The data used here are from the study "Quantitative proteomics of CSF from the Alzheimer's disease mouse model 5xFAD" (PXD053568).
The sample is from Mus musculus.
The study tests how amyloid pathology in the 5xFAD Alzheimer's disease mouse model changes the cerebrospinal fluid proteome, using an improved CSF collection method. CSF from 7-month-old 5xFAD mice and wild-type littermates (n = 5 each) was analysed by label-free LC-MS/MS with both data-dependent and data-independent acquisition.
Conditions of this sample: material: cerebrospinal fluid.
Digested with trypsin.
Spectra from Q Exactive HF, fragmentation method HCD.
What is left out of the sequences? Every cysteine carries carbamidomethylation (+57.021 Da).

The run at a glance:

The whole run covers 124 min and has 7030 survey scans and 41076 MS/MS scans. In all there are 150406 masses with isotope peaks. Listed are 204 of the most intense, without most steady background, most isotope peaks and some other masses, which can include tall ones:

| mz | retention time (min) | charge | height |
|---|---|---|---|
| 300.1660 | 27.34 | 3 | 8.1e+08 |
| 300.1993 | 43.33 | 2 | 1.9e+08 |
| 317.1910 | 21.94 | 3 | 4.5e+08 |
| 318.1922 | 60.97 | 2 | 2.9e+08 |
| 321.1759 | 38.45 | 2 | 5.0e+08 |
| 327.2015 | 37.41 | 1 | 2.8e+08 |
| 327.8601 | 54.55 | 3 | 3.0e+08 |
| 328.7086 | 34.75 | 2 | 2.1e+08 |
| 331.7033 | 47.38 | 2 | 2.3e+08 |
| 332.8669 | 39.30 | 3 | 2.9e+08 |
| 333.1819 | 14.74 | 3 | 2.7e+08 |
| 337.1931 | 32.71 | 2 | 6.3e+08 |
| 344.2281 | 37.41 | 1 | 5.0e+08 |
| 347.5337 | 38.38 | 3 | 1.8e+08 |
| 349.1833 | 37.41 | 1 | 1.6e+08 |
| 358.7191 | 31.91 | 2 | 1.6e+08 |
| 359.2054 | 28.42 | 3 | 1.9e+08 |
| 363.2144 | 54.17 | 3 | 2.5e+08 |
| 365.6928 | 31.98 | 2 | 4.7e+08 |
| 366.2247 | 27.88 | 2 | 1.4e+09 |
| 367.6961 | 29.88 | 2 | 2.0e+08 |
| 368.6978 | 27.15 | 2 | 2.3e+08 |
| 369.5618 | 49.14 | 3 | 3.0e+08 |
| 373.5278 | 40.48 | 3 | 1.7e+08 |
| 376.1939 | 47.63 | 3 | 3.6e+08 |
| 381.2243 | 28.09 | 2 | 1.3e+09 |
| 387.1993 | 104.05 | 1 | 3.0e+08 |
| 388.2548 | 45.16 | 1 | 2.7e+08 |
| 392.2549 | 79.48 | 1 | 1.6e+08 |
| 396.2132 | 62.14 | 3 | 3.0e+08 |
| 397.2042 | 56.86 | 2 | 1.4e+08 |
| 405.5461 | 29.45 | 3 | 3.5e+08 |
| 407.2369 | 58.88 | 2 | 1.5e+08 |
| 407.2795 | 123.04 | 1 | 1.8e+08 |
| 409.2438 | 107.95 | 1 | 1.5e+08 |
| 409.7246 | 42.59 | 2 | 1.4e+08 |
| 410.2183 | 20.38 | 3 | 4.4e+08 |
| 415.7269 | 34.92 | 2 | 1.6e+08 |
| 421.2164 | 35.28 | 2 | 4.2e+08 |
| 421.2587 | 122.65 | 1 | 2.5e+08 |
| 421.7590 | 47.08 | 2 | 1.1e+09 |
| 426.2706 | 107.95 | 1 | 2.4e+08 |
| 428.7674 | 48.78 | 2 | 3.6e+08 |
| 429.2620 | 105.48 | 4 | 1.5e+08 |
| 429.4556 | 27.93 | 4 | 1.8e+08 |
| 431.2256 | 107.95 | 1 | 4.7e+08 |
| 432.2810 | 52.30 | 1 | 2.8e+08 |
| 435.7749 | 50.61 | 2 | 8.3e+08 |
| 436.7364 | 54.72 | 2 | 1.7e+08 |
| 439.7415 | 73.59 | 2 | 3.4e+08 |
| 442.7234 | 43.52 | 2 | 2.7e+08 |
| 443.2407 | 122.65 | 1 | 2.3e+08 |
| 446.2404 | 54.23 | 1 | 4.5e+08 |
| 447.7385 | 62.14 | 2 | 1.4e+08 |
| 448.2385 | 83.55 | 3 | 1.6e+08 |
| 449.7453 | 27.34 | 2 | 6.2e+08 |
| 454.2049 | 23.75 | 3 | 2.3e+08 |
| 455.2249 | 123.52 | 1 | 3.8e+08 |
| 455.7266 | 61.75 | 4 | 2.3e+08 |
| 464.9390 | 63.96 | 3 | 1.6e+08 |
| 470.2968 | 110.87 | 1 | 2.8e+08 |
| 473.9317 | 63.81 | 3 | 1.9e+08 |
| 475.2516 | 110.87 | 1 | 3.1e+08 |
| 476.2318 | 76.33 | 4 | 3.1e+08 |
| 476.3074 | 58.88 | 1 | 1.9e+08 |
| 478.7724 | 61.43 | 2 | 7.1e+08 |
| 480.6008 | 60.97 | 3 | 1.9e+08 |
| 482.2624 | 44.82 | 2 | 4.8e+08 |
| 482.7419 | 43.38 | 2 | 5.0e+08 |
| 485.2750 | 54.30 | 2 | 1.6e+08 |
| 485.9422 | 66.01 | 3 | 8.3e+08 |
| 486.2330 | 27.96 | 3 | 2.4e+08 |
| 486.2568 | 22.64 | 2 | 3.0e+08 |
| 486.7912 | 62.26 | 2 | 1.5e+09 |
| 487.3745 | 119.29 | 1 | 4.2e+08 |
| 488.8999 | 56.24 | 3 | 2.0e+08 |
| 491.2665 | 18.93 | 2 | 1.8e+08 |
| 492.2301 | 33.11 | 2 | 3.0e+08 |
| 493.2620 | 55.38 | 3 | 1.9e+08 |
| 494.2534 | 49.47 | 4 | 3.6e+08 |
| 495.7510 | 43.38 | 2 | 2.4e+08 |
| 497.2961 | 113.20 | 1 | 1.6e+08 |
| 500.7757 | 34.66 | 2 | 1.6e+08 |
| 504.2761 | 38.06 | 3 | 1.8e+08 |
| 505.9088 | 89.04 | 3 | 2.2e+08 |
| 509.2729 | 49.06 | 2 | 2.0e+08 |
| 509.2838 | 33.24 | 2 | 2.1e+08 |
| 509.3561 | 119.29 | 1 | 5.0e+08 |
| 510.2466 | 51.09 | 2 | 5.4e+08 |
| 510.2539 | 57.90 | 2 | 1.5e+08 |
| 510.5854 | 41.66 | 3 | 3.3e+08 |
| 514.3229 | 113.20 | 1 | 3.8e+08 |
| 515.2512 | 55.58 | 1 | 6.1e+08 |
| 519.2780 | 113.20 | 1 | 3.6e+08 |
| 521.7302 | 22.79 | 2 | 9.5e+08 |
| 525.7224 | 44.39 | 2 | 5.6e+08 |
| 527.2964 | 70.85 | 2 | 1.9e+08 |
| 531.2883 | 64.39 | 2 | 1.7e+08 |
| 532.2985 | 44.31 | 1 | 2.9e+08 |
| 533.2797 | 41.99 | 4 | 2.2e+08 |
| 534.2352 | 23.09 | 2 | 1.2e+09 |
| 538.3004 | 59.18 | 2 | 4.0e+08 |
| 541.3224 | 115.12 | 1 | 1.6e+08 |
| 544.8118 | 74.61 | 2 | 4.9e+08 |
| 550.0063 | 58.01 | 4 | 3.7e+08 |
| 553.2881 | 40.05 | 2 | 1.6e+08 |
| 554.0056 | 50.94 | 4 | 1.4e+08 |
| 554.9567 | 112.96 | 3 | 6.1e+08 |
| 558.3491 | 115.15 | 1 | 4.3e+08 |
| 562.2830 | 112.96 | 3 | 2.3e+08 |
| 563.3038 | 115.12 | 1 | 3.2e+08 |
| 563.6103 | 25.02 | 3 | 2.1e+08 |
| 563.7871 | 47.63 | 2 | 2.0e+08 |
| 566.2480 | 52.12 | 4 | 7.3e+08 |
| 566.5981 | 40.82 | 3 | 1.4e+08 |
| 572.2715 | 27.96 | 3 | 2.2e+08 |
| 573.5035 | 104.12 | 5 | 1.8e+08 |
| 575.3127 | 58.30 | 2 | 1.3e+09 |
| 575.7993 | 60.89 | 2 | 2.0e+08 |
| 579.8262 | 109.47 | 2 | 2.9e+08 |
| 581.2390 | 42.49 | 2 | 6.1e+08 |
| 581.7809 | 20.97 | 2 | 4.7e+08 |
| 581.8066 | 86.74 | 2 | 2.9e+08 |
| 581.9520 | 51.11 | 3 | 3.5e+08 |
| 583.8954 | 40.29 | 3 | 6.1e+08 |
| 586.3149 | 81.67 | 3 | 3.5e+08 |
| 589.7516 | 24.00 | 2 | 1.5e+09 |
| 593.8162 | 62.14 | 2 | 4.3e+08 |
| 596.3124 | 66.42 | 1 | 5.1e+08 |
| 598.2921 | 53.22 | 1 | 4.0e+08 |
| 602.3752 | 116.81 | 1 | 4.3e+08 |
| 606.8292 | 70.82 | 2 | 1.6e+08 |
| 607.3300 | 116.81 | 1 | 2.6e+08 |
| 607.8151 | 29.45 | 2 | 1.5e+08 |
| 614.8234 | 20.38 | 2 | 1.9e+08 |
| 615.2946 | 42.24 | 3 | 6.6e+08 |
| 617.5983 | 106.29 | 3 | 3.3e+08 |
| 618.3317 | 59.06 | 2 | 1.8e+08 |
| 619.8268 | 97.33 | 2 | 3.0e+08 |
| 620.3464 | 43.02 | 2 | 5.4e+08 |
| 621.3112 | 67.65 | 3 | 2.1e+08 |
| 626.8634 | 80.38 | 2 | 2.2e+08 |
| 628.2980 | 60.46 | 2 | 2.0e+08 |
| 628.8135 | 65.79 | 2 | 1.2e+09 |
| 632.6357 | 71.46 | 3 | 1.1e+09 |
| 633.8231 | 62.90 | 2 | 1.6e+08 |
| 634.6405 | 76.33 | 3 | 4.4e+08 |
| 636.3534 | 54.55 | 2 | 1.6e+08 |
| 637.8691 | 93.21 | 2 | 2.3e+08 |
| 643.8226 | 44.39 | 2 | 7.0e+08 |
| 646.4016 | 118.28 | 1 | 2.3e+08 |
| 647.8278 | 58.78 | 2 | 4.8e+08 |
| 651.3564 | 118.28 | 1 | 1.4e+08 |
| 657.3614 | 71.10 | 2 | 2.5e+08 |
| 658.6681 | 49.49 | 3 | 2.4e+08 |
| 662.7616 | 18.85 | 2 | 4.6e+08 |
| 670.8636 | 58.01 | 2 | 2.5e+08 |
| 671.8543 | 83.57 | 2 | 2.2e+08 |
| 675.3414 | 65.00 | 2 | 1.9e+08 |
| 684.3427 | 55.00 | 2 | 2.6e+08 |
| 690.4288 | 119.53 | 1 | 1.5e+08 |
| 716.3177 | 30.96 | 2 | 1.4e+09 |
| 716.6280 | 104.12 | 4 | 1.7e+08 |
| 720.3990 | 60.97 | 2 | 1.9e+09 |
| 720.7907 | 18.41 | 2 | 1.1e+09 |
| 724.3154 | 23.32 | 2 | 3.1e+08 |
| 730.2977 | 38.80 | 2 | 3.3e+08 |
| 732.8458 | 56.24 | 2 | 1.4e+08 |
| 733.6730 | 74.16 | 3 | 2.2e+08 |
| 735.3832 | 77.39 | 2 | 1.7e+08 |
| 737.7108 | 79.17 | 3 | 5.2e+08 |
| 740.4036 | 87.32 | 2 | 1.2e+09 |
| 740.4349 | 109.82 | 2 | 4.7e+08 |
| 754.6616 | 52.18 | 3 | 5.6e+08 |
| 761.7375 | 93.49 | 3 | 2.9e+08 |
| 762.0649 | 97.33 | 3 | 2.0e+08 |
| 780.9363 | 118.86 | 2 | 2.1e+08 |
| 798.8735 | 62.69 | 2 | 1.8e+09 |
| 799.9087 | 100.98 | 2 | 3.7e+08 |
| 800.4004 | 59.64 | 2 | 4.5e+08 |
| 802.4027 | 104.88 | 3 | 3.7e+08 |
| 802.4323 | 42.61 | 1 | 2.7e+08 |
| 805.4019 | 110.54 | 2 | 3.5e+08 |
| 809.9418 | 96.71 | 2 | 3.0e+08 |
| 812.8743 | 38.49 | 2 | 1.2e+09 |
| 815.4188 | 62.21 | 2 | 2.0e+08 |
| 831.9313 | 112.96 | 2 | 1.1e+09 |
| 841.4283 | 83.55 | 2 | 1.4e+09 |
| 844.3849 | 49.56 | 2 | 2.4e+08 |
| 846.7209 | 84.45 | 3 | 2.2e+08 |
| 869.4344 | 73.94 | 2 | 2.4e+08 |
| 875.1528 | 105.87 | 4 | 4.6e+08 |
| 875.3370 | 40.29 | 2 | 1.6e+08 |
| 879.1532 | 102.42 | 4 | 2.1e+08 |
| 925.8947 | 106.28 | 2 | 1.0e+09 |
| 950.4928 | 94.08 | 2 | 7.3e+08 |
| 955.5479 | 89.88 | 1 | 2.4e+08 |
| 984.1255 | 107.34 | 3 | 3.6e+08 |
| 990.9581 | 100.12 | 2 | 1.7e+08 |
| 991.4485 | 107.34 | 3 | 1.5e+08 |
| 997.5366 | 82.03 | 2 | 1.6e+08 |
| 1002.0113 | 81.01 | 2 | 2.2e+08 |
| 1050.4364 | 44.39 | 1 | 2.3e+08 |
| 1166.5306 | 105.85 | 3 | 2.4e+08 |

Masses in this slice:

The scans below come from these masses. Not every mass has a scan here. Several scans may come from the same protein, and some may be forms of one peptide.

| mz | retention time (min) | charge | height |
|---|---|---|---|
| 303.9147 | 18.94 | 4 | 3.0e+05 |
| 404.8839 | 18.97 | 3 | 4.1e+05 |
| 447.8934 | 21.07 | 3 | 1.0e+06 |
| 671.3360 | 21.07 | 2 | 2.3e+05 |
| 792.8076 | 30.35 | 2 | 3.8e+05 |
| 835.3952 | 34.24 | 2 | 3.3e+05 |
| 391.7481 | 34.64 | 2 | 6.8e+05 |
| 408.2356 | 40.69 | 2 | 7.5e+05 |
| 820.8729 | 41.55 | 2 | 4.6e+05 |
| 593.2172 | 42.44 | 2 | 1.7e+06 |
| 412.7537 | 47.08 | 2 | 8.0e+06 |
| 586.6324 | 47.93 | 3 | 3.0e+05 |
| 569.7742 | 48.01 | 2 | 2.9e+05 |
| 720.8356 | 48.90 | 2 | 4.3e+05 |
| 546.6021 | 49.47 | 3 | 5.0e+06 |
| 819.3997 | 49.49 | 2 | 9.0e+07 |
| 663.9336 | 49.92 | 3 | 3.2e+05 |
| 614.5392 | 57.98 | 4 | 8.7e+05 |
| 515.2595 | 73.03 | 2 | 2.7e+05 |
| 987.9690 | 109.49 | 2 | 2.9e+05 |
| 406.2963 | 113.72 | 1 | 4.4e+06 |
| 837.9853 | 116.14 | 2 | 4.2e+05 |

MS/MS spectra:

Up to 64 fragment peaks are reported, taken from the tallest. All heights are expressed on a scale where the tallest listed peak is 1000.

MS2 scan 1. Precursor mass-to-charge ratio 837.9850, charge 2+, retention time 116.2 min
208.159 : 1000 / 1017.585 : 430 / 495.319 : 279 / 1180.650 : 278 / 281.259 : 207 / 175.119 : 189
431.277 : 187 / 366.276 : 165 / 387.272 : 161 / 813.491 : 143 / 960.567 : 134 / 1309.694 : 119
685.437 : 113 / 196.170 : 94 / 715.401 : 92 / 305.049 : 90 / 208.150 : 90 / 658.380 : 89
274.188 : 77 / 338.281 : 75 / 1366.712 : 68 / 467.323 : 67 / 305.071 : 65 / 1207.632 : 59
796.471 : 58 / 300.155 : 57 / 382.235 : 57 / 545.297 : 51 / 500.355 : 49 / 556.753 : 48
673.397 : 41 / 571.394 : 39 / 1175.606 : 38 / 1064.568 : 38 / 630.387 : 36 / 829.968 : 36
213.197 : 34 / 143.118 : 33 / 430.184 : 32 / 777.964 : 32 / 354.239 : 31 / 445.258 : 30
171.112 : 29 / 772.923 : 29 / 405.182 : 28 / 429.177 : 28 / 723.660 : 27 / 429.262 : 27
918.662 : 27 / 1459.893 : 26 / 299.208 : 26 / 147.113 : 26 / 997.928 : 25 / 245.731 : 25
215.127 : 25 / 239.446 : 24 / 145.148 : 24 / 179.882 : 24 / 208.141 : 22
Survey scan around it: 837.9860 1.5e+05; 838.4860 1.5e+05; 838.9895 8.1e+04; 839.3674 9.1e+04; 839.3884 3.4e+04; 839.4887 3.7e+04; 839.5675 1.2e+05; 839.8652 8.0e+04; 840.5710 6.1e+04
Explained peaks: nothing assigned
Call: no peptide assigned

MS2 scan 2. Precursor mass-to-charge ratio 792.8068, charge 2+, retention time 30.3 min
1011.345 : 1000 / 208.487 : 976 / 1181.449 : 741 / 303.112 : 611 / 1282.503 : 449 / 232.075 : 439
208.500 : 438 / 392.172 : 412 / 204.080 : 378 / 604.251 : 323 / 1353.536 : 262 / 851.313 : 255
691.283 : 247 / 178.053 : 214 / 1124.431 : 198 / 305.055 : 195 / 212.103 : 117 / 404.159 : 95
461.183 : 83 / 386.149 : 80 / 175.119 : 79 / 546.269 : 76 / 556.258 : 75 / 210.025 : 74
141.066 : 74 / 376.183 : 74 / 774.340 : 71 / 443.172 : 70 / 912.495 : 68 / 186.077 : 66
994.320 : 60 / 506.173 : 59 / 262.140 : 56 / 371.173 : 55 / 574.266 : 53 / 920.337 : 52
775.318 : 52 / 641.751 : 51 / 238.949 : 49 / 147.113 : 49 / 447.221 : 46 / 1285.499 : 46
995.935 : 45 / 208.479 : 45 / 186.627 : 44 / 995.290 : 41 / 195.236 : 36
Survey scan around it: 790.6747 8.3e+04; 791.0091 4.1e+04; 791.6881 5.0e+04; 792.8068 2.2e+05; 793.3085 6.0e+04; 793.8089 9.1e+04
Explained peaks:
m/z 175.119: y1
m/z 392.172: y3
m/z 604.251: y5
m/z 691.283: y6
m/z 851.313: y7
m/z 1011.345: y8
m/z 506.173: y8++
m/z 1124.431: y9
m/z 1181.449: y10
m/z 1282.503: y11
m/z 641.751: y11++
m/z 1353.536: y12
m/z 232.075: b2
m/z 303.112: b3
m/z 404.159: b4
m/z 461.183: b5
m/z 574.266: b6
m/z 994.320: y8-NH3
m/z 386.149: b4-H2O
m/z 443.172: b5-H2O
m/z 556.258: b6-H2O
m/z 204.080: a2
m/z 546.269: a6
Call: CAATGICCSPDGCR
Estimated probability: 99%
From: Oxytocin-neurophysin 1 (Oxt, P35454)

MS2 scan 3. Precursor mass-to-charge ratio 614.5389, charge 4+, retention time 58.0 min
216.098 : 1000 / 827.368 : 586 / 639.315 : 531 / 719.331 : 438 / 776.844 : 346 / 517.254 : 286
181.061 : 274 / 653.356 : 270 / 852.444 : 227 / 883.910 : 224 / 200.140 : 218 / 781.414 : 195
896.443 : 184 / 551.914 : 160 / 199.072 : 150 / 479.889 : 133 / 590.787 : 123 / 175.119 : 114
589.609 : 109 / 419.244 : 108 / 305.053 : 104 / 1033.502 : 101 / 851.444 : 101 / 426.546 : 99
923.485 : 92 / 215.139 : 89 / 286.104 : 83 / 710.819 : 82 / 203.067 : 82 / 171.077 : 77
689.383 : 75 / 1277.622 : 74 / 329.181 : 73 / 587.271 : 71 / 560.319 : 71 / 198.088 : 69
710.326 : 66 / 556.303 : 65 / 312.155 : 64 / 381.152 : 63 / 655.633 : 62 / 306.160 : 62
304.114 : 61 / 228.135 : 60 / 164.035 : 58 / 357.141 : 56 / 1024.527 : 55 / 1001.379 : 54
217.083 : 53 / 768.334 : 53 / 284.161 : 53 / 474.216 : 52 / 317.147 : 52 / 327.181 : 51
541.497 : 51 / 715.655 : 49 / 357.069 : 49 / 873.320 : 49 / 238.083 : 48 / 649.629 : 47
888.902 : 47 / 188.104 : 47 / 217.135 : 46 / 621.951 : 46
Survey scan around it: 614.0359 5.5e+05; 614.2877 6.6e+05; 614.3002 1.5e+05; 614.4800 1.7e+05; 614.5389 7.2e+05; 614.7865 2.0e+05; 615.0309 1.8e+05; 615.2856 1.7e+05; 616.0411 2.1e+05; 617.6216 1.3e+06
Explained peaks: nothing assigned
Call: not identified

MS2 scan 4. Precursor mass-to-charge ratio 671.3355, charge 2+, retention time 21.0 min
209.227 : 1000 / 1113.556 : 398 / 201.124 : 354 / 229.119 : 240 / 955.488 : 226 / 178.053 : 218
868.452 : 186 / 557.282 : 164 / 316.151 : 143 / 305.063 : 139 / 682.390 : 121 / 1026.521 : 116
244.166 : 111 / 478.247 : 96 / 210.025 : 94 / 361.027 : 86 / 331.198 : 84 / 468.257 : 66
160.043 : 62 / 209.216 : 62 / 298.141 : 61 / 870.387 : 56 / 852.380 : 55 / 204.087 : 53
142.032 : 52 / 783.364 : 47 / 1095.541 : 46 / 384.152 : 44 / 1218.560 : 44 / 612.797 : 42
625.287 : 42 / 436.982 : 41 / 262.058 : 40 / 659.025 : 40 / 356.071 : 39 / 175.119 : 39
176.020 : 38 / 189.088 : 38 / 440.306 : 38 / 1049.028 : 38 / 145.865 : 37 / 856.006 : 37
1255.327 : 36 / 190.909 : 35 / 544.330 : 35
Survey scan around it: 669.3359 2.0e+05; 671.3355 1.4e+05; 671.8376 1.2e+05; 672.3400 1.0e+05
Explained peaks:
m/z 244.166: y2
m/z 331.198: y3
m/z 468.257: y4
m/z 682.390: y6
m/z 868.452: y8
m/z 955.488: y9
m/z 478.247: y9++
m/z 1026.521: y10
m/z 1113.556: y11
m/z 557.282: y11++
m/z 229.119: b2
m/z 316.151: b3
m/z 1095.541: y11-H2O
m/z 612.797: y12-H2O++
m/z 298.141: b3-H2O
m/z 201.124: a2
Call: VESASGETLHSPK
Estimated probability: 99%
From: Alpha-2-HS-glycoprotein (Ahsg, P29699)

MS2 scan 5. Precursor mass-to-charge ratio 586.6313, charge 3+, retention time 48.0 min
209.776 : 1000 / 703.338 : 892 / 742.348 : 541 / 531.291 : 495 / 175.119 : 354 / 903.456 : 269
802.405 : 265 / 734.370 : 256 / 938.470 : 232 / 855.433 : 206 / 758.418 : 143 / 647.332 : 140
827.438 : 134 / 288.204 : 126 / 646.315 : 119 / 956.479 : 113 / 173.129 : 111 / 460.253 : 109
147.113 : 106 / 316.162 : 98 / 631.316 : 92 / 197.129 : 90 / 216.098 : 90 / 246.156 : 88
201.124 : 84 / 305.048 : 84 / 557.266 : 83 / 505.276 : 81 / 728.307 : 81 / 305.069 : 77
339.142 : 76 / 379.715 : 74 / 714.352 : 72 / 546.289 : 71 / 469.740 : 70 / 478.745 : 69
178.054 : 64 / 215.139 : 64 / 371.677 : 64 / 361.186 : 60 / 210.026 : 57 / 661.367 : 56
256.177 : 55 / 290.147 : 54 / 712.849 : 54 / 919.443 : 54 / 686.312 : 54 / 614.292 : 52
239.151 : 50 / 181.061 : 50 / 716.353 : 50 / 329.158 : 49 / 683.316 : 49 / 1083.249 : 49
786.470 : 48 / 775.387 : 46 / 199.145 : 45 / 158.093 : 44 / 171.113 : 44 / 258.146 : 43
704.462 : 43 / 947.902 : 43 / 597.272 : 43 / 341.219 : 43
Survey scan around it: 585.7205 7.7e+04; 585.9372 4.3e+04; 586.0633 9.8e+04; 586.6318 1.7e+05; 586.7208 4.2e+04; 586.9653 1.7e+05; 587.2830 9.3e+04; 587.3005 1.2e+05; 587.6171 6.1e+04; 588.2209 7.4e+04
Explained peaks:
m/z 175.119: y1
m/z 290.147: y2
m/z 460.253: y4
m/z 531.291: y5
m/z 646.315: y6
m/z 703.338: y7
m/z 802.405: y8
m/z 903.456: y9
m/z 256.177: b2
m/z 557.266: b5
m/z 614.292: b6
m/z 742.348: b7
m/z 371.677: b7++
m/z 855.433: b8
m/z 956.479: b9
m/z 478.745: b9++
m/z 158.093: y1-NH3
m/z 686.312: y7-NH3
m/z 239.151: b2-NH3
m/z 597.272: b6-NH3
m/z 938.470: b9-H2O
m/z 469.740: b9-H2O++
m/z 714.352: a7
m/z 827.438: a8
m/z 171.113: internal GL
m/z 173.129: internal TV-CO
m/z 197.129: internal LT-H2O
m/z 201.124: internal TV
m/z 215.139: internal LT
m/z 258.146: internal TVG
Call: VREGDGQLTVGDAGLDR
Estimated probability: 99%
From: Protocadherin-8 (Pcdh8, Q7TSK3)

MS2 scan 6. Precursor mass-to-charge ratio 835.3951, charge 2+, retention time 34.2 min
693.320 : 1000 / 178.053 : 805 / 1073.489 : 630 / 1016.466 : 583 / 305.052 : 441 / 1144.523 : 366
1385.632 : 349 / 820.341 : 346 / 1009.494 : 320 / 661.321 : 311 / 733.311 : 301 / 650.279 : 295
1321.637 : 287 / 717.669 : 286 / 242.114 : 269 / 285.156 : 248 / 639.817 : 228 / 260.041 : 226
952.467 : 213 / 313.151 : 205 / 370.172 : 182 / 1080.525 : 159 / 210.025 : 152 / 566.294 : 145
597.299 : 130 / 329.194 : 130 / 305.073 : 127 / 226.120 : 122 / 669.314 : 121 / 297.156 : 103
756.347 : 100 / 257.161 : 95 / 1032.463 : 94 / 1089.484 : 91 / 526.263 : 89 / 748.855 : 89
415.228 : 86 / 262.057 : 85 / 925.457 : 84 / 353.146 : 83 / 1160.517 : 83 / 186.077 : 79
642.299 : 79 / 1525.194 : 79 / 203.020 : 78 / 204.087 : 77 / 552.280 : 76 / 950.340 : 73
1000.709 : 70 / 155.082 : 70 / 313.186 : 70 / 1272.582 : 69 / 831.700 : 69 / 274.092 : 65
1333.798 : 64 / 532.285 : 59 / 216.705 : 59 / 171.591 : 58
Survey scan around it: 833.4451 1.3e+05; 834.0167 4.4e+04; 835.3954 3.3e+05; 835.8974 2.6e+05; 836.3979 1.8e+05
Explained peaks:
m/z 329.194: y3
m/z 733.311: y6
m/z 820.341: y7
m/z 1016.466: y9
m/z 1073.489: y10
m/z 1144.523: y11
m/z 1272.582: y13
m/z 1385.632: y14
m/z 693.320: y14++
m/z 285.156: b3
m/z 526.263: b6
m/z 597.299: b7
m/z 669.314: y6-CH4SO
m/z 756.347: y7-CH4SO
m/z 952.467: y9-CH4SO
m/z 1009.494: y10-CH4SO
m/z 1080.525: y11-CH4SO
m/z 1321.637: y14-CH4SO
m/z 661.321: y14-CH4SO++
m/z 257.161: a3
m/z 226.120: internal AGP
m/z 242.114: internal P(ox)GA
m/z 297.156: internal AAGP
m/z 313.151: internal P(ox)GAA
m/z 370.172: internal QP(ox)GA
Call: VGQP(ox)GAAGPVSPM(ox)CPGR
Estimated probability: 85%
From: Alpha-2-HS-glycoprotein (Ahsg, P29699)

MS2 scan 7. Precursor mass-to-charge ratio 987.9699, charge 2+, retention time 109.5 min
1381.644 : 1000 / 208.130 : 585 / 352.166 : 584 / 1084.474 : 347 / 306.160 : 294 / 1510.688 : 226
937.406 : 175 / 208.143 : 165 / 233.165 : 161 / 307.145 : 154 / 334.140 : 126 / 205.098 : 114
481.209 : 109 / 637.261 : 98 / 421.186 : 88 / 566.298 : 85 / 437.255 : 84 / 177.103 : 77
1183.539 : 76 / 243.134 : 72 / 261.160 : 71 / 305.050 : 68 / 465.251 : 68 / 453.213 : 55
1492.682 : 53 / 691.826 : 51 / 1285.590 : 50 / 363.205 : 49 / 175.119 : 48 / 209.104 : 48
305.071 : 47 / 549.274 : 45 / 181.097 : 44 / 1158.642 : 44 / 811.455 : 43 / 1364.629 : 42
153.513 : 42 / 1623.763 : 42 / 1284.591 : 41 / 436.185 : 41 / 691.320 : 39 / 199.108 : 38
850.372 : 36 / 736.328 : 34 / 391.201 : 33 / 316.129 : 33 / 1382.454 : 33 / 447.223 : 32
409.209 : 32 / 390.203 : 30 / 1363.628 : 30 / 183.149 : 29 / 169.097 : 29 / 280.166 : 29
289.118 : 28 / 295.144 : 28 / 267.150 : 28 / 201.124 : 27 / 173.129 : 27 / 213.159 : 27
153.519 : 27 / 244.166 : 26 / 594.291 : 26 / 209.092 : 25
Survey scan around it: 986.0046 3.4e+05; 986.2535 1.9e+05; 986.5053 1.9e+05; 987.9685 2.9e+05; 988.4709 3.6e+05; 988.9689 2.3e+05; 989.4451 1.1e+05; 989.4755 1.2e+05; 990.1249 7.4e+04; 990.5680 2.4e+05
Explained peaks:
m/z 175.119: y1
m/z 306.160: y2
m/z 421.186: y3
m/z 637.261: y5
m/z 736.328: y6
m/z 850.372: y7
m/z 937.406: y8
m/z 1084.474: y9
m/z 1183.539: y10
m/z 1284.591: y11
m/z 1381.644: y12
m/z 691.320: y12++
m/z 1510.688: y13
m/z 1623.763: y14
m/z 205.098: b2
m/z 352.166: b3
m/z 465.251: b4
m/z 594.291: b5
m/z 1363.628: y12-H2O
m/z 1364.629: y12-NH3
m/z 1492.682: y13-H2O
m/z 177.103: a2
m/z 437.255: a4
m/z 566.298: a5
m/z 173.129: internal TV-CO
m/z 181.097: internal PT-H2O
m/z 199.108: internal PT
m/z 201.124: internal TV
m/z 233.165: internal FI-CO
m/z 243.134: internal IE
m/z 261.160: internal FI
m/z 267.150: internal FF-CO
m/z 295.144: internal FF
m/z 390.203: internal FIE
m/z 691.826: y12++ 13C
m/z 1285.590: y11 13C
Call: GFFIEPTVFSNVTDDMR
Estimated probability: 99%
From: Retinal dehydrogenase 2 (Aldh1a2, Q62148)

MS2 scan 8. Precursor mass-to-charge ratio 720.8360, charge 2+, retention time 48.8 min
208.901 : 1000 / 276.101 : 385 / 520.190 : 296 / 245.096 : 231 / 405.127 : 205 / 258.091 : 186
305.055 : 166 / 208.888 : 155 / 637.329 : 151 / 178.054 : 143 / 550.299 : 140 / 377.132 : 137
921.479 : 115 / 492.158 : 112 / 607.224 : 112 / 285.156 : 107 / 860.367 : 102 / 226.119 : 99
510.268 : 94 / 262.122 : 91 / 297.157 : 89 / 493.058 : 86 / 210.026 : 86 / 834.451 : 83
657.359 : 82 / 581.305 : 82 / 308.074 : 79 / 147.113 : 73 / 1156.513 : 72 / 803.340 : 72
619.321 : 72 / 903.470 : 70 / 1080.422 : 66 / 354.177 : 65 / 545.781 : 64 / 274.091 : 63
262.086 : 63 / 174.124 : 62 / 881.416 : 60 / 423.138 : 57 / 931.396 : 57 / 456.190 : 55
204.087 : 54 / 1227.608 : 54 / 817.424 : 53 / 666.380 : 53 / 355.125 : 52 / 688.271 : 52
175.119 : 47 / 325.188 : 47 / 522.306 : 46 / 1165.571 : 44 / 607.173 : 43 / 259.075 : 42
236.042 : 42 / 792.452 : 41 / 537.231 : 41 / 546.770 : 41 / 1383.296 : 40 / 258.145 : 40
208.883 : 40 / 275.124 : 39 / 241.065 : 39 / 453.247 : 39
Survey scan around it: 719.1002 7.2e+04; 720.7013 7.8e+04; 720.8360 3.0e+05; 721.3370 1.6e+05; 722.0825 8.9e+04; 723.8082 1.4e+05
Explained peaks:
m/z 276.101: y2
m/z 423.138: y3
m/z 520.190: y4
m/z 607.224: y5
m/z 803.340: y7
m/z 860.367: y8
m/z 931.396: y9
m/z 1156.513: y12
m/z 285.156: b3
m/z 510.268: b6
m/z 581.305: b7
m/z 834.451: b10
m/z 921.479: b11
m/z 1165.571: b13
m/z 258.091: y2-H2O
m/z 405.127: y3-H2O
m/z 456.190: y4-CH4SO
m/z 817.424: b10-NH3
m/z 903.470: b11-H2O
m/z 226.119: internal PGA
m/z 297.157: internal PGAA
m/z 325.188: internal AGPV
m/z 354.177: internal QPGA
m/z 492.158: internal SPM(ox)C
Call: VGQPGAAGPVSPM(ox)CP
Estimated probability: 95%
From: Alpha-2-HS-glycoprotein (Ahsg, P29699)

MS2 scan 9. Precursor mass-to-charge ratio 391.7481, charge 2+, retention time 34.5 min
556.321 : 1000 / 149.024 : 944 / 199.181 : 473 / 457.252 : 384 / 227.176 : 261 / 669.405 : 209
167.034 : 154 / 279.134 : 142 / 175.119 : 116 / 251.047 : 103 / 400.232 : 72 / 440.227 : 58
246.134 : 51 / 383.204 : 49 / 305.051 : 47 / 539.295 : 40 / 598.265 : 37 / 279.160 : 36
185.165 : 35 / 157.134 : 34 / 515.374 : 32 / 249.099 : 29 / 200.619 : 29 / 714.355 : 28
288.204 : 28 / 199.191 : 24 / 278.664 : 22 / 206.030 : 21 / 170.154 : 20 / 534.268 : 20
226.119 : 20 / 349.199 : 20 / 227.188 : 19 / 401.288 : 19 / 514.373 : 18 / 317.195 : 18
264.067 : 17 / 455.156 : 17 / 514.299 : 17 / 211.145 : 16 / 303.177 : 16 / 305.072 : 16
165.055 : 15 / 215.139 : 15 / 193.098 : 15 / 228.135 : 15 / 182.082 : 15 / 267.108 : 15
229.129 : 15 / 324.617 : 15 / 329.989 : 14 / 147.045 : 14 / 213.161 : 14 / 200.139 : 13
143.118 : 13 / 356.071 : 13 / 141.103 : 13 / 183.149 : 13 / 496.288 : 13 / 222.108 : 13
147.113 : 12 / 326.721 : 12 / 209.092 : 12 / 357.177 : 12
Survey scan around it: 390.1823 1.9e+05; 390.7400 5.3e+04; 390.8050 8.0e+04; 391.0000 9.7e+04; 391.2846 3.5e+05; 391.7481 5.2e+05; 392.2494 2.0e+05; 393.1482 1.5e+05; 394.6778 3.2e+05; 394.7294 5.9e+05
Explained peaks:
m/z 175.119: y1
m/z 303.177: y2
m/z 400.232: y3
m/z 457.252: y4
m/z 229.129: y4++
m/z 556.321: y5
m/z 278.664: y5++
m/z 669.405: y6
m/z 227.176: b2
m/z 383.204: y3-NH3
m/z 440.227: y4-NH3
m/z 539.295: y5-NH3
m/z 199.181: a2
m/z 185.165: internal LV-CO
m/z 213.161: internal LV
m/z 226.119: internal PQ
Call: ILVGPQR
Estimated probability: 99%
From: Fibroblast growth factor receptor 3 (Fgfr3, Q61851)

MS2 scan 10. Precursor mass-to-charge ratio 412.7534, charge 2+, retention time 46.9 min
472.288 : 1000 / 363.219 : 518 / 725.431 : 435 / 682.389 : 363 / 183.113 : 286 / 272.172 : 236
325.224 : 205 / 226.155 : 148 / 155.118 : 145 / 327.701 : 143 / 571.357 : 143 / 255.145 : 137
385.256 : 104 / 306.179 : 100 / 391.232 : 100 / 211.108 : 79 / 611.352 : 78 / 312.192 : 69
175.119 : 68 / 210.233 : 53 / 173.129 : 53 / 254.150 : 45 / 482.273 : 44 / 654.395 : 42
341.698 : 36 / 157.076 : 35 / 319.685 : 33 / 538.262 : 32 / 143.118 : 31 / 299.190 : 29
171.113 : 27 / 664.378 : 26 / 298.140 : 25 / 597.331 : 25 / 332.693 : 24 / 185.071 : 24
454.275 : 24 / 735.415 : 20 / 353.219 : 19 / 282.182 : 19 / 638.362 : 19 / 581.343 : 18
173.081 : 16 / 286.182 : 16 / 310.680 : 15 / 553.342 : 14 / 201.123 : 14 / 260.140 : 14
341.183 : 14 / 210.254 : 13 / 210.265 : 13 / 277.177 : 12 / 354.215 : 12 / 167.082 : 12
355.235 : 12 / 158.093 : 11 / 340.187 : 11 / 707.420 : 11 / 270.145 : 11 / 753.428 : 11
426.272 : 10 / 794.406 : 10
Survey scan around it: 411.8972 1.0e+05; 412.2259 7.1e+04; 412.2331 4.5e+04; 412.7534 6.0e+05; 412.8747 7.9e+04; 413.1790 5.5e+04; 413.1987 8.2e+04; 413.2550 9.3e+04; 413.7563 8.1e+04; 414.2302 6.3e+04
Explained peaks:
m/z 175.119: y1
m/z 272.172: y2
m/z 385.256: y3
m/z 277.177: y5++
m/z 725.431: y7
m/z 363.219: y7++
m/z 201.123: b2
m/z 158.093: y1-NH3
m/z 255.145: y2-NH3
m/z 707.420: y7-H2O
m/z 354.215: y7-H2O++
m/z 183.113: b2-H2O
m/z 254.150: b3-H2O
m/z 173.129: a2
m/z 270.145: internal TAP
m/z 282.182: internal PAL
m/z 341.183: internal TAPA
m/z 353.219: internal APAL
Call: VTAPALPR
Estimated probability: 50%
Not ruled out: TVAPALPR (25%)
The order of two neighbouring residues is in doubt.

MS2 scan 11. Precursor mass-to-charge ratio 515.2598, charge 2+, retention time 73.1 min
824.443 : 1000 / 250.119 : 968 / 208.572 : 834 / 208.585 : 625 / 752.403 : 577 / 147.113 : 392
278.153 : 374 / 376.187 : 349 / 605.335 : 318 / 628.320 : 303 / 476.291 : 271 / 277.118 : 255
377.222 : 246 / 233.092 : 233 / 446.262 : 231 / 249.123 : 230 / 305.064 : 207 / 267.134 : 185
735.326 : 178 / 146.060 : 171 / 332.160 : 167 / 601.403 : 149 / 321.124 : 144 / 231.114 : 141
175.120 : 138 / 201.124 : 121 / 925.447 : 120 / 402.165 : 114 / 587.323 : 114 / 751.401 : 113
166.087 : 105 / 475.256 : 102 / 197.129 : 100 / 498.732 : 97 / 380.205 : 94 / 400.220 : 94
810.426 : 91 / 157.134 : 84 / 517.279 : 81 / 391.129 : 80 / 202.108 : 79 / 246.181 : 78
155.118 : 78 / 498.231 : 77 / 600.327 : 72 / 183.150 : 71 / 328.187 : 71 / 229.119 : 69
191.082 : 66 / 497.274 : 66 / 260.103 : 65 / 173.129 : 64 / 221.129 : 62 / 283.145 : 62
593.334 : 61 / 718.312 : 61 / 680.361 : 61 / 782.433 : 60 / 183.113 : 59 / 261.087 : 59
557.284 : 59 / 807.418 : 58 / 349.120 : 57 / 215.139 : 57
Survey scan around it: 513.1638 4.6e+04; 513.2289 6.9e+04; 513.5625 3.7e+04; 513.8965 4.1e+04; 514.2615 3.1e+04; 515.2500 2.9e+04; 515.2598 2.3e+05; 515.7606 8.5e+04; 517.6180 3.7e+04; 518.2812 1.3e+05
Explained peaks:
m/z 147.113: y1
m/z 278.153: y2
m/z 377.222: y3
m/z 476.291: y4
m/z 605.335: y5
m/z 752.403: y6
m/z 587.323: y5-H2O
m/z 260.103: b2-H2O
m/z 261.087: b2-NH3
m/z 250.119: a2
m/z 328.187: internal EVV
m/z 376.187: internal FEV
m/z 475.256: internal FEVV
Call: NYFEVVMK
Estimated probability: 99%
From: RIKEN cDNA 5430402E10 gene (5430402E10Rik, Q9D3N5)

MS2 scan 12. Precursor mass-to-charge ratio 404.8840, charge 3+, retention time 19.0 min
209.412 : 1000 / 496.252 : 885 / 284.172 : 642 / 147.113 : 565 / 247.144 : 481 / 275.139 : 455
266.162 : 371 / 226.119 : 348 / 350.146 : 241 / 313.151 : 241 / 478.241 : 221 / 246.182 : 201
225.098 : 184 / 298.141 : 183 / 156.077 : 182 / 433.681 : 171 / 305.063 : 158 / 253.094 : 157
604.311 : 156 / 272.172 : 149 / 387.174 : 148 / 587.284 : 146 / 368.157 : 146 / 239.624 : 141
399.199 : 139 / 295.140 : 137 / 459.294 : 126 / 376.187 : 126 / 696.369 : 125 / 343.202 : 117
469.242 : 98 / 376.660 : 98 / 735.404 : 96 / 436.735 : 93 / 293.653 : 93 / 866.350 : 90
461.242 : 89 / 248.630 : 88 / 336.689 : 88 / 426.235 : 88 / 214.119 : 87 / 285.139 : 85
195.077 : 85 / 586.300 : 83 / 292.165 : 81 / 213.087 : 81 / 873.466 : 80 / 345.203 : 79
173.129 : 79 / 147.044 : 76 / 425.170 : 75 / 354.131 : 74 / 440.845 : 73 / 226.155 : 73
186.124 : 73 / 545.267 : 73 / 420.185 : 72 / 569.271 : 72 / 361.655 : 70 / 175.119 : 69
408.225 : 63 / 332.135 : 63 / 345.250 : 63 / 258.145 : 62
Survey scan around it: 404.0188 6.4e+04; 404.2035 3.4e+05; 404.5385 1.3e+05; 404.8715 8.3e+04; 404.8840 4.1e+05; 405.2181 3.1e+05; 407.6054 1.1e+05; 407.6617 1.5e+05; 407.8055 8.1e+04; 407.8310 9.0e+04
Explained peaks:
m/z 147.113: y1
m/z 284.172: y2
m/z 399.199: y3
m/z 496.252: y4
m/z 248.630: y4++
m/z 696.369: y6
m/z 461.242: y8++
m/z 292.165: b2
m/z 604.311: b5
m/z 266.162: y2-H2O
m/z 478.241: y4-H2O
m/z 239.624: y4-H2O++
m/z 275.139: b2-NH3
m/z 586.300: b5-H2O
m/z 587.284: b5-NH3
m/z 293.653: b5-H2O++
m/z 295.140: internal PQS-H2O
m/z 313.151: internal PQS
m/z 350.146: internal PDH
m/z 426.235: internal PQSL
Call: YKPQSLPDHK
Estimated probability: 99%
From: Tissue alpha-L-fucosidase (Fuca1, Q99LJ1)

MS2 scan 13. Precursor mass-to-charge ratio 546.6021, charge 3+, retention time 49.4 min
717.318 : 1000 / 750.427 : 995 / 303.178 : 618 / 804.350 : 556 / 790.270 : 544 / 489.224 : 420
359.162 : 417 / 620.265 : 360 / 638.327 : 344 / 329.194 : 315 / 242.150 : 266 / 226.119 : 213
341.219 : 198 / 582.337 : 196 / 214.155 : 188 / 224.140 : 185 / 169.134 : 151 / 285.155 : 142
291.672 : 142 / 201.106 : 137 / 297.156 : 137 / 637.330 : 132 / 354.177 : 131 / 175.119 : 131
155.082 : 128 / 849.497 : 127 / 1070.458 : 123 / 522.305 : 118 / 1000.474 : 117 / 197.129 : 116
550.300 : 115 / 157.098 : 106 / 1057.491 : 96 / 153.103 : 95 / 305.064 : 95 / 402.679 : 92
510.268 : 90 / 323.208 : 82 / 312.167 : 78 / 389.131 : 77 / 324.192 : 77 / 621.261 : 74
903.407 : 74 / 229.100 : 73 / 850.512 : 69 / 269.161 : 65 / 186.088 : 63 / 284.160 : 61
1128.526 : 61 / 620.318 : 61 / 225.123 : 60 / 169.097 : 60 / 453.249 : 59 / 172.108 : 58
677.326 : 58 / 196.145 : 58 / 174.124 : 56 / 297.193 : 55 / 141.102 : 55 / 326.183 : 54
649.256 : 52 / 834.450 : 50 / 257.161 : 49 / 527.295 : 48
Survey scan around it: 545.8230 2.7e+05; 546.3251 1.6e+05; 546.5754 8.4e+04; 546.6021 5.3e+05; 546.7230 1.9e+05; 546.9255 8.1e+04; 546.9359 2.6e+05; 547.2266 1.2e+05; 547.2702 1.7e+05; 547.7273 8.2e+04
Compared with scan 6, the neutral mass is about 31.99 Da lighter. Recurring here: scan 6's b3 and y3. Moved by the same mass, divided by the ion's charge: that scan's y14++ to 677.326.
Explained peaks:
m/z 175.119: y1
m/z 329.194: y3
m/z 489.224: y4
m/z 620.265: y5
m/z 717.318: y6
m/z 359.162: y6++
m/z 804.350: y7
m/z 402.679: y7++
m/z 1000.474: y9
m/z 1057.491: y10
m/z 1128.526: y11
m/z 677.326: y14++
m/z 157.098: b2
m/z 285.155: b3
m/z 510.268: b6
m/z 638.327: b8
m/z 834.450: b10
m/z 312.167: y3-NH3
m/z 620.318: b8-H2O
m/z 257.161: a3
m/z 155.082: internal PG
m/z 169.134: internal PV-CO
m/z 186.088: internal GQ
m/z 197.129: internal PV
m/z 201.106: internal PM-CO
m/z 226.119: internal QP
m/z 229.100: internal PM
m/z 284.160: internal PVS
m/z 297.156: internal PGAA
m/z 354.177: internal QPGA
m/z 389.131: internal PMC
Call: VGQPGAAGPVSPMCPGR
Estimated probability: 99%
From: Alpha-2-HS-glycoprotein (Ahsg, P29699)

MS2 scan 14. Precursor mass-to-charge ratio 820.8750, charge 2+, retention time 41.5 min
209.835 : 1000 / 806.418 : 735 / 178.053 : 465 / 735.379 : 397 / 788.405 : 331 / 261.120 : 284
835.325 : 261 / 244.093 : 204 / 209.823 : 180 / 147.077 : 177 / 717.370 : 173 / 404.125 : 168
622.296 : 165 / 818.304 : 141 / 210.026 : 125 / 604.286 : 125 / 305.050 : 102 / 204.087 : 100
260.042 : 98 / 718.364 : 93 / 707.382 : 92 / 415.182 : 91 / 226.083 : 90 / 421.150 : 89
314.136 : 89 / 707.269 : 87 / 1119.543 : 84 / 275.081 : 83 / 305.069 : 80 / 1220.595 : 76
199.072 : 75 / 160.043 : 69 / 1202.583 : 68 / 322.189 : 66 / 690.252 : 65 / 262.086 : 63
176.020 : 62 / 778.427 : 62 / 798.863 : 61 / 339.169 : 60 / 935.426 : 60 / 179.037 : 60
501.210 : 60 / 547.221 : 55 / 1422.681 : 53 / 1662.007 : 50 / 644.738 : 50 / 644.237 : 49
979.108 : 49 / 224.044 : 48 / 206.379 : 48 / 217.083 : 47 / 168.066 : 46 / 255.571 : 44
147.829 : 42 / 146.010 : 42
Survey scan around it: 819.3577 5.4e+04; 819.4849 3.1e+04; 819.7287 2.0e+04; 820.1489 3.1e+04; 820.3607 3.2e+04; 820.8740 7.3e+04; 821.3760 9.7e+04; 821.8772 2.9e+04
Explained peaks:
m/z 147.077: y1
m/z 261.120: y2
m/z 421.150: y3
m/z 835.325: y7
m/z 244.093: b2
m/z 622.296: b5
m/z 735.379: b6
m/z 806.418: b7
m/z 1119.543: b10
m/z 1220.595: b11
m/z 404.125: y3-NH3
m/z 818.304: y7-NH3
m/z 226.083: b2-H2O
m/z 339.169: b3-H2O
m/z 604.286: b5-H2O
m/z 717.370: b6-H2O
m/z 788.405: b7-H2O
m/z 1202.583: b11-H2O
m/z 707.382: a6
m/z 778.427: a7
m/z 199.072: internal TD-H2O
m/z 217.083: internal TD
m/z 262.086: internal TC
m/z 275.081: internal CN
m/z 314.136: internal PTD
m/z 322.189: internal HLA
m/z 415.182: internal PTDT
Call: ENIQHLAPTDTCNQ
Estimated probability: 99%
From: RIKEN cDNA 5430402E10 gene (5430402E10Rik, Q9D3N5)

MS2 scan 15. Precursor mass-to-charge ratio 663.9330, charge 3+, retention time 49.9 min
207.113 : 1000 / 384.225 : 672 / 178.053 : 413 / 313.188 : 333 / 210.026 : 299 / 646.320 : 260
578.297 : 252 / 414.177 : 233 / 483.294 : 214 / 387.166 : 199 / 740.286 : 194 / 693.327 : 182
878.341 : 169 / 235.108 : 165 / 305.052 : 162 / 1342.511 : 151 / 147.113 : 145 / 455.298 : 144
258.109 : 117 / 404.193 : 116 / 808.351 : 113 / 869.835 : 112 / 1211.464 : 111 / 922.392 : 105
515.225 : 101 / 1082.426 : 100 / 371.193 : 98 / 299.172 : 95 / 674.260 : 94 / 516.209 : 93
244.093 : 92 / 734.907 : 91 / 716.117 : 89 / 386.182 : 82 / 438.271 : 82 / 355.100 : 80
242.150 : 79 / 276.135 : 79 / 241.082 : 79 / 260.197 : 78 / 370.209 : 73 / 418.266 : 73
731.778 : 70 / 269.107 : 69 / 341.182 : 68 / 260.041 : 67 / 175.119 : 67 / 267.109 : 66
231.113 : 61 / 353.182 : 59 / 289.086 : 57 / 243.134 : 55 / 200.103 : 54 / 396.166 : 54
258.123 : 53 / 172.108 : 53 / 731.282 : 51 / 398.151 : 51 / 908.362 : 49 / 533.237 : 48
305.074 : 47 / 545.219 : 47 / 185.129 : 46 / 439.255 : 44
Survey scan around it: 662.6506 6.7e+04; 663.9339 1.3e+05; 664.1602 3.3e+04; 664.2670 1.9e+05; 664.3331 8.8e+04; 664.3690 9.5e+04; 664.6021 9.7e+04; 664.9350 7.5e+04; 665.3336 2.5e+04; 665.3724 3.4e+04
Explained peaks:
m/z 147.113: y1
m/z 260.197: y2
m/z 418.266: y4
m/z 578.297: y5
m/z 693.327: y6
m/z 808.351: y7
m/z 922.392: y8
m/z 1082.426: y9
m/z 1211.464: y10
m/z 1342.511: y11
m/z 740.286: y12++
m/z 878.341: y14++
m/z 235.108: b2
m/z 908.362: b7
m/z 396.166: y7-NH3++
m/z 731.282: y12-H2O++
m/z 731.778: y12-NH3++
m/z 869.835: y14-NH3++
m/z 207.113: a2
m/z 398.151: internal EHM
m/z 414.177: internal FEH
m/z 545.219: internal FEHM
Call: AYFEHMECNDDCGTLK
Estimated probability: 99%
From: RIKEN cDNA 5430402E10 gene (5430402E10Rik, Q9D3N5)

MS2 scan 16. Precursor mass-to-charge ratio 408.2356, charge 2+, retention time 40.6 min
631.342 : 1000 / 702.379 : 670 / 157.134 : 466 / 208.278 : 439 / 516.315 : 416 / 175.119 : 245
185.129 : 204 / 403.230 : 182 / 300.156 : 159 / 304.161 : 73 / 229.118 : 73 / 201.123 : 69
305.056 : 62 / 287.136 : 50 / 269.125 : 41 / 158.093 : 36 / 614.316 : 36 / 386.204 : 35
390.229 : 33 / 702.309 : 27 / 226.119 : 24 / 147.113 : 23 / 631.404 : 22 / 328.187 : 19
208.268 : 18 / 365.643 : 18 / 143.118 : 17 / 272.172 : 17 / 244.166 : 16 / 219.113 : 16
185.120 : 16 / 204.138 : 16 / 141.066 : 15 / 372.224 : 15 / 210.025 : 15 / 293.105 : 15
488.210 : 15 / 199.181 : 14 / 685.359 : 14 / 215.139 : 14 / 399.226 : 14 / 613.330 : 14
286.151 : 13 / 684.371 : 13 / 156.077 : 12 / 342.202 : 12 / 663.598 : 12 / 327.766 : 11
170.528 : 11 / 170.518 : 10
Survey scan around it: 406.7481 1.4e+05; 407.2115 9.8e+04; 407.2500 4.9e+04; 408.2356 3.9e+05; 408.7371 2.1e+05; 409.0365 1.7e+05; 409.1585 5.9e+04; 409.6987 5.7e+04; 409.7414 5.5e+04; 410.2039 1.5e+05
Explained peaks:
m/z 175.119: y1
m/z 304.161: y2
m/z 403.230: y3
m/z 516.315: y4
m/z 631.342: y5
m/z 702.379: y6
m/z 185.129: b2
m/z 300.156: b3
m/z 158.093: y1-NH3
m/z 286.151: y2-H2O
m/z 287.136: y2-NH3
m/z 386.204: y3-NH3
m/z 613.330: y5-H2O
m/z 614.316: y5-NH3
m/z 684.371: y6-H2O
m/z 685.359: y6-NH3
m/z 157.134: a2
m/z 399.226: p-H2O++
m/z 201.123: internal DL-CO
m/z 229.118: internal DL
m/z 328.187: internal DLV
m/z 342.202: internal LVE
Call: LADLVER
Estimated probability: 99%
From: Retinal dehydrogenase 2 (Aldh1a2, Q62148) (or a close relative)

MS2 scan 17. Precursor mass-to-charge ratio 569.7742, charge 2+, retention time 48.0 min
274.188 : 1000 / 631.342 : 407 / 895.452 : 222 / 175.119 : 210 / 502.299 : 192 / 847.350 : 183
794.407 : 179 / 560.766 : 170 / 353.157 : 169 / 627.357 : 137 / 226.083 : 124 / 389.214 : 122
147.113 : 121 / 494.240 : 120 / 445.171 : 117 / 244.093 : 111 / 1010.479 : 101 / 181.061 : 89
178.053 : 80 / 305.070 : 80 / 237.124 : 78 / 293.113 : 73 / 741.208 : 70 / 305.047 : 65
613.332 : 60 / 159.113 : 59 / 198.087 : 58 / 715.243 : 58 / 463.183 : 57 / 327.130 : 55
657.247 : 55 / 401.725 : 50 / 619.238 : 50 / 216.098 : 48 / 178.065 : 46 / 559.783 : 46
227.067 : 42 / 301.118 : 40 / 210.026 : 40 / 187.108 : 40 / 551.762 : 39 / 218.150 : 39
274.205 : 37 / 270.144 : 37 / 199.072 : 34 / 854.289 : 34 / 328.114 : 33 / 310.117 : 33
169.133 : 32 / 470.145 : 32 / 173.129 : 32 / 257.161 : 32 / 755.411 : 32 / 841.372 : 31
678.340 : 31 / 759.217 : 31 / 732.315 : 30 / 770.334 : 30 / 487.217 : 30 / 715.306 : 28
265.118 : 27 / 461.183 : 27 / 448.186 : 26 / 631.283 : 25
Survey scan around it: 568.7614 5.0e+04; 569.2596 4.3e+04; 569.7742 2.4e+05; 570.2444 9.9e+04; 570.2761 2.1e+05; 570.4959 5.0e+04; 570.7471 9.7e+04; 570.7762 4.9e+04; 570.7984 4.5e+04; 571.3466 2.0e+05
Explained peaks:
m/z 175.119: y1
m/z 274.188: y2
m/z 389.214: y3
m/z 502.299: y4
m/z 631.342: y5
m/z 794.407: y6
m/z 895.452: y7
m/z 1010.479: y8
m/z 244.093: b2
m/z 257.161: y2-NH3
m/z 613.332: y5-H2O
m/z 226.083: b2-H2O
m/z 227.067: b2-NH3
m/z 327.130: b3-H2O
m/z 328.114: b3-NH3
m/z 619.238: b5-H2O
m/z 732.315: b6-H2O
m/z 847.350: b7-H2O
m/z 216.098: a2
m/z 560.766: p-H2O++
m/z 237.124: internal TY-CO
m/z 265.118: internal TY
m/z 293.113: internal YE
Call: QDTYELDVR
Estimated probability: 99%
From: Protocadherin-8 (Pcdh8, Q7TSK3)

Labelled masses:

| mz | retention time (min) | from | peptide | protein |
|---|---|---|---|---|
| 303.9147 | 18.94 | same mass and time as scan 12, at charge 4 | YKPQSLPDHK | Fuca1 |
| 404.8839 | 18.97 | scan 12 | YKPQSLPDHK | Fuca1 |
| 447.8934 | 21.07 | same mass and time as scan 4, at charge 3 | VESASGETLHSPK | Ahsg |
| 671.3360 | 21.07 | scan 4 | VESASGETLHSPK | Ahsg |
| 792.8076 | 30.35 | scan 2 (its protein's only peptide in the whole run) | CAATGICCSPDGCR | Oxt (rests on one peptide) |
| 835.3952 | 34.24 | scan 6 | VGQP(ox)GAAGPVSPM(ox)CPGR | Ahsg |
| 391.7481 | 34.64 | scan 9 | ILVGPQR | Fgfr3 |
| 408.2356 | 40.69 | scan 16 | LADLVER | Aldh1a2 (or a close relative) |
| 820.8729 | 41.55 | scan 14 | ENIQHLAPTDTCNQ | RIKEN cDNA 5430402E10 gene (Q9D3N5) |
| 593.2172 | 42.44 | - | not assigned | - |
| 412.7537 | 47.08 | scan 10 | VTAPALPR (only a guess) | - |
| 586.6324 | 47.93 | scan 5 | VREGDGQLTVGDAGLDR | Pcdh8 |
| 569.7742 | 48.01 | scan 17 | QDTYELDVR | Pcdh8 |
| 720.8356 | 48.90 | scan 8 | VGQPGAAGPVSPM(ox)CP | Ahsg |
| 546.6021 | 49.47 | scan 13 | VGQPGAAGPVSPMCPGR | Ahsg |
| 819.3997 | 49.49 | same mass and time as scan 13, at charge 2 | VGQPGAAGPVSPMCPGR | Ahsg |
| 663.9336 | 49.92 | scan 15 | AYFEHMECNDDCGTLK | RIKEN cDNA 5430402E10 gene (Q9D3N5) |
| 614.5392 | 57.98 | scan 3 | not assigned | - |
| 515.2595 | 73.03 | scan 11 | NYFEVVMK | RIKEN cDNA 5430402E10 gene (Q9D3N5) |
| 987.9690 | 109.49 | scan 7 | GFFIEPTVFSNVTDDMR | Aldh1a2 |
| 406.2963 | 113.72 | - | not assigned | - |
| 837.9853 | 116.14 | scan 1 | not assigned | - |

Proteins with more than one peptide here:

- Scans 4, 6, 8 and 13: 3 peptides of Alpha-2-HS-glycoprotein (Ahsg, P29699). These scans cover residues 310-339 of its 345 residues.
- Scans 5 and 17: 2 peptides of Protocadherin-8 (Pcdh8, Q7TSK3). These scans cover residues 76-92 and 317-325 of its 1070 residues.
- Scans 7 and 16: 2 peptides of Retinal dehydrogenase 2 (Aldh1a2, Q62148). These scans cover residues 109-115 and 396-412 of its 518 residues. 1 of the peptides could also come from a close relative.
- Scans 11, 14 and 15: 3 peptides of RIKEN cDNA 5430402E10 gene (5430402E10Rik, Q9D3N5). These scans cover residues 53-68, 102-109 and 160-173 of its 173 residues.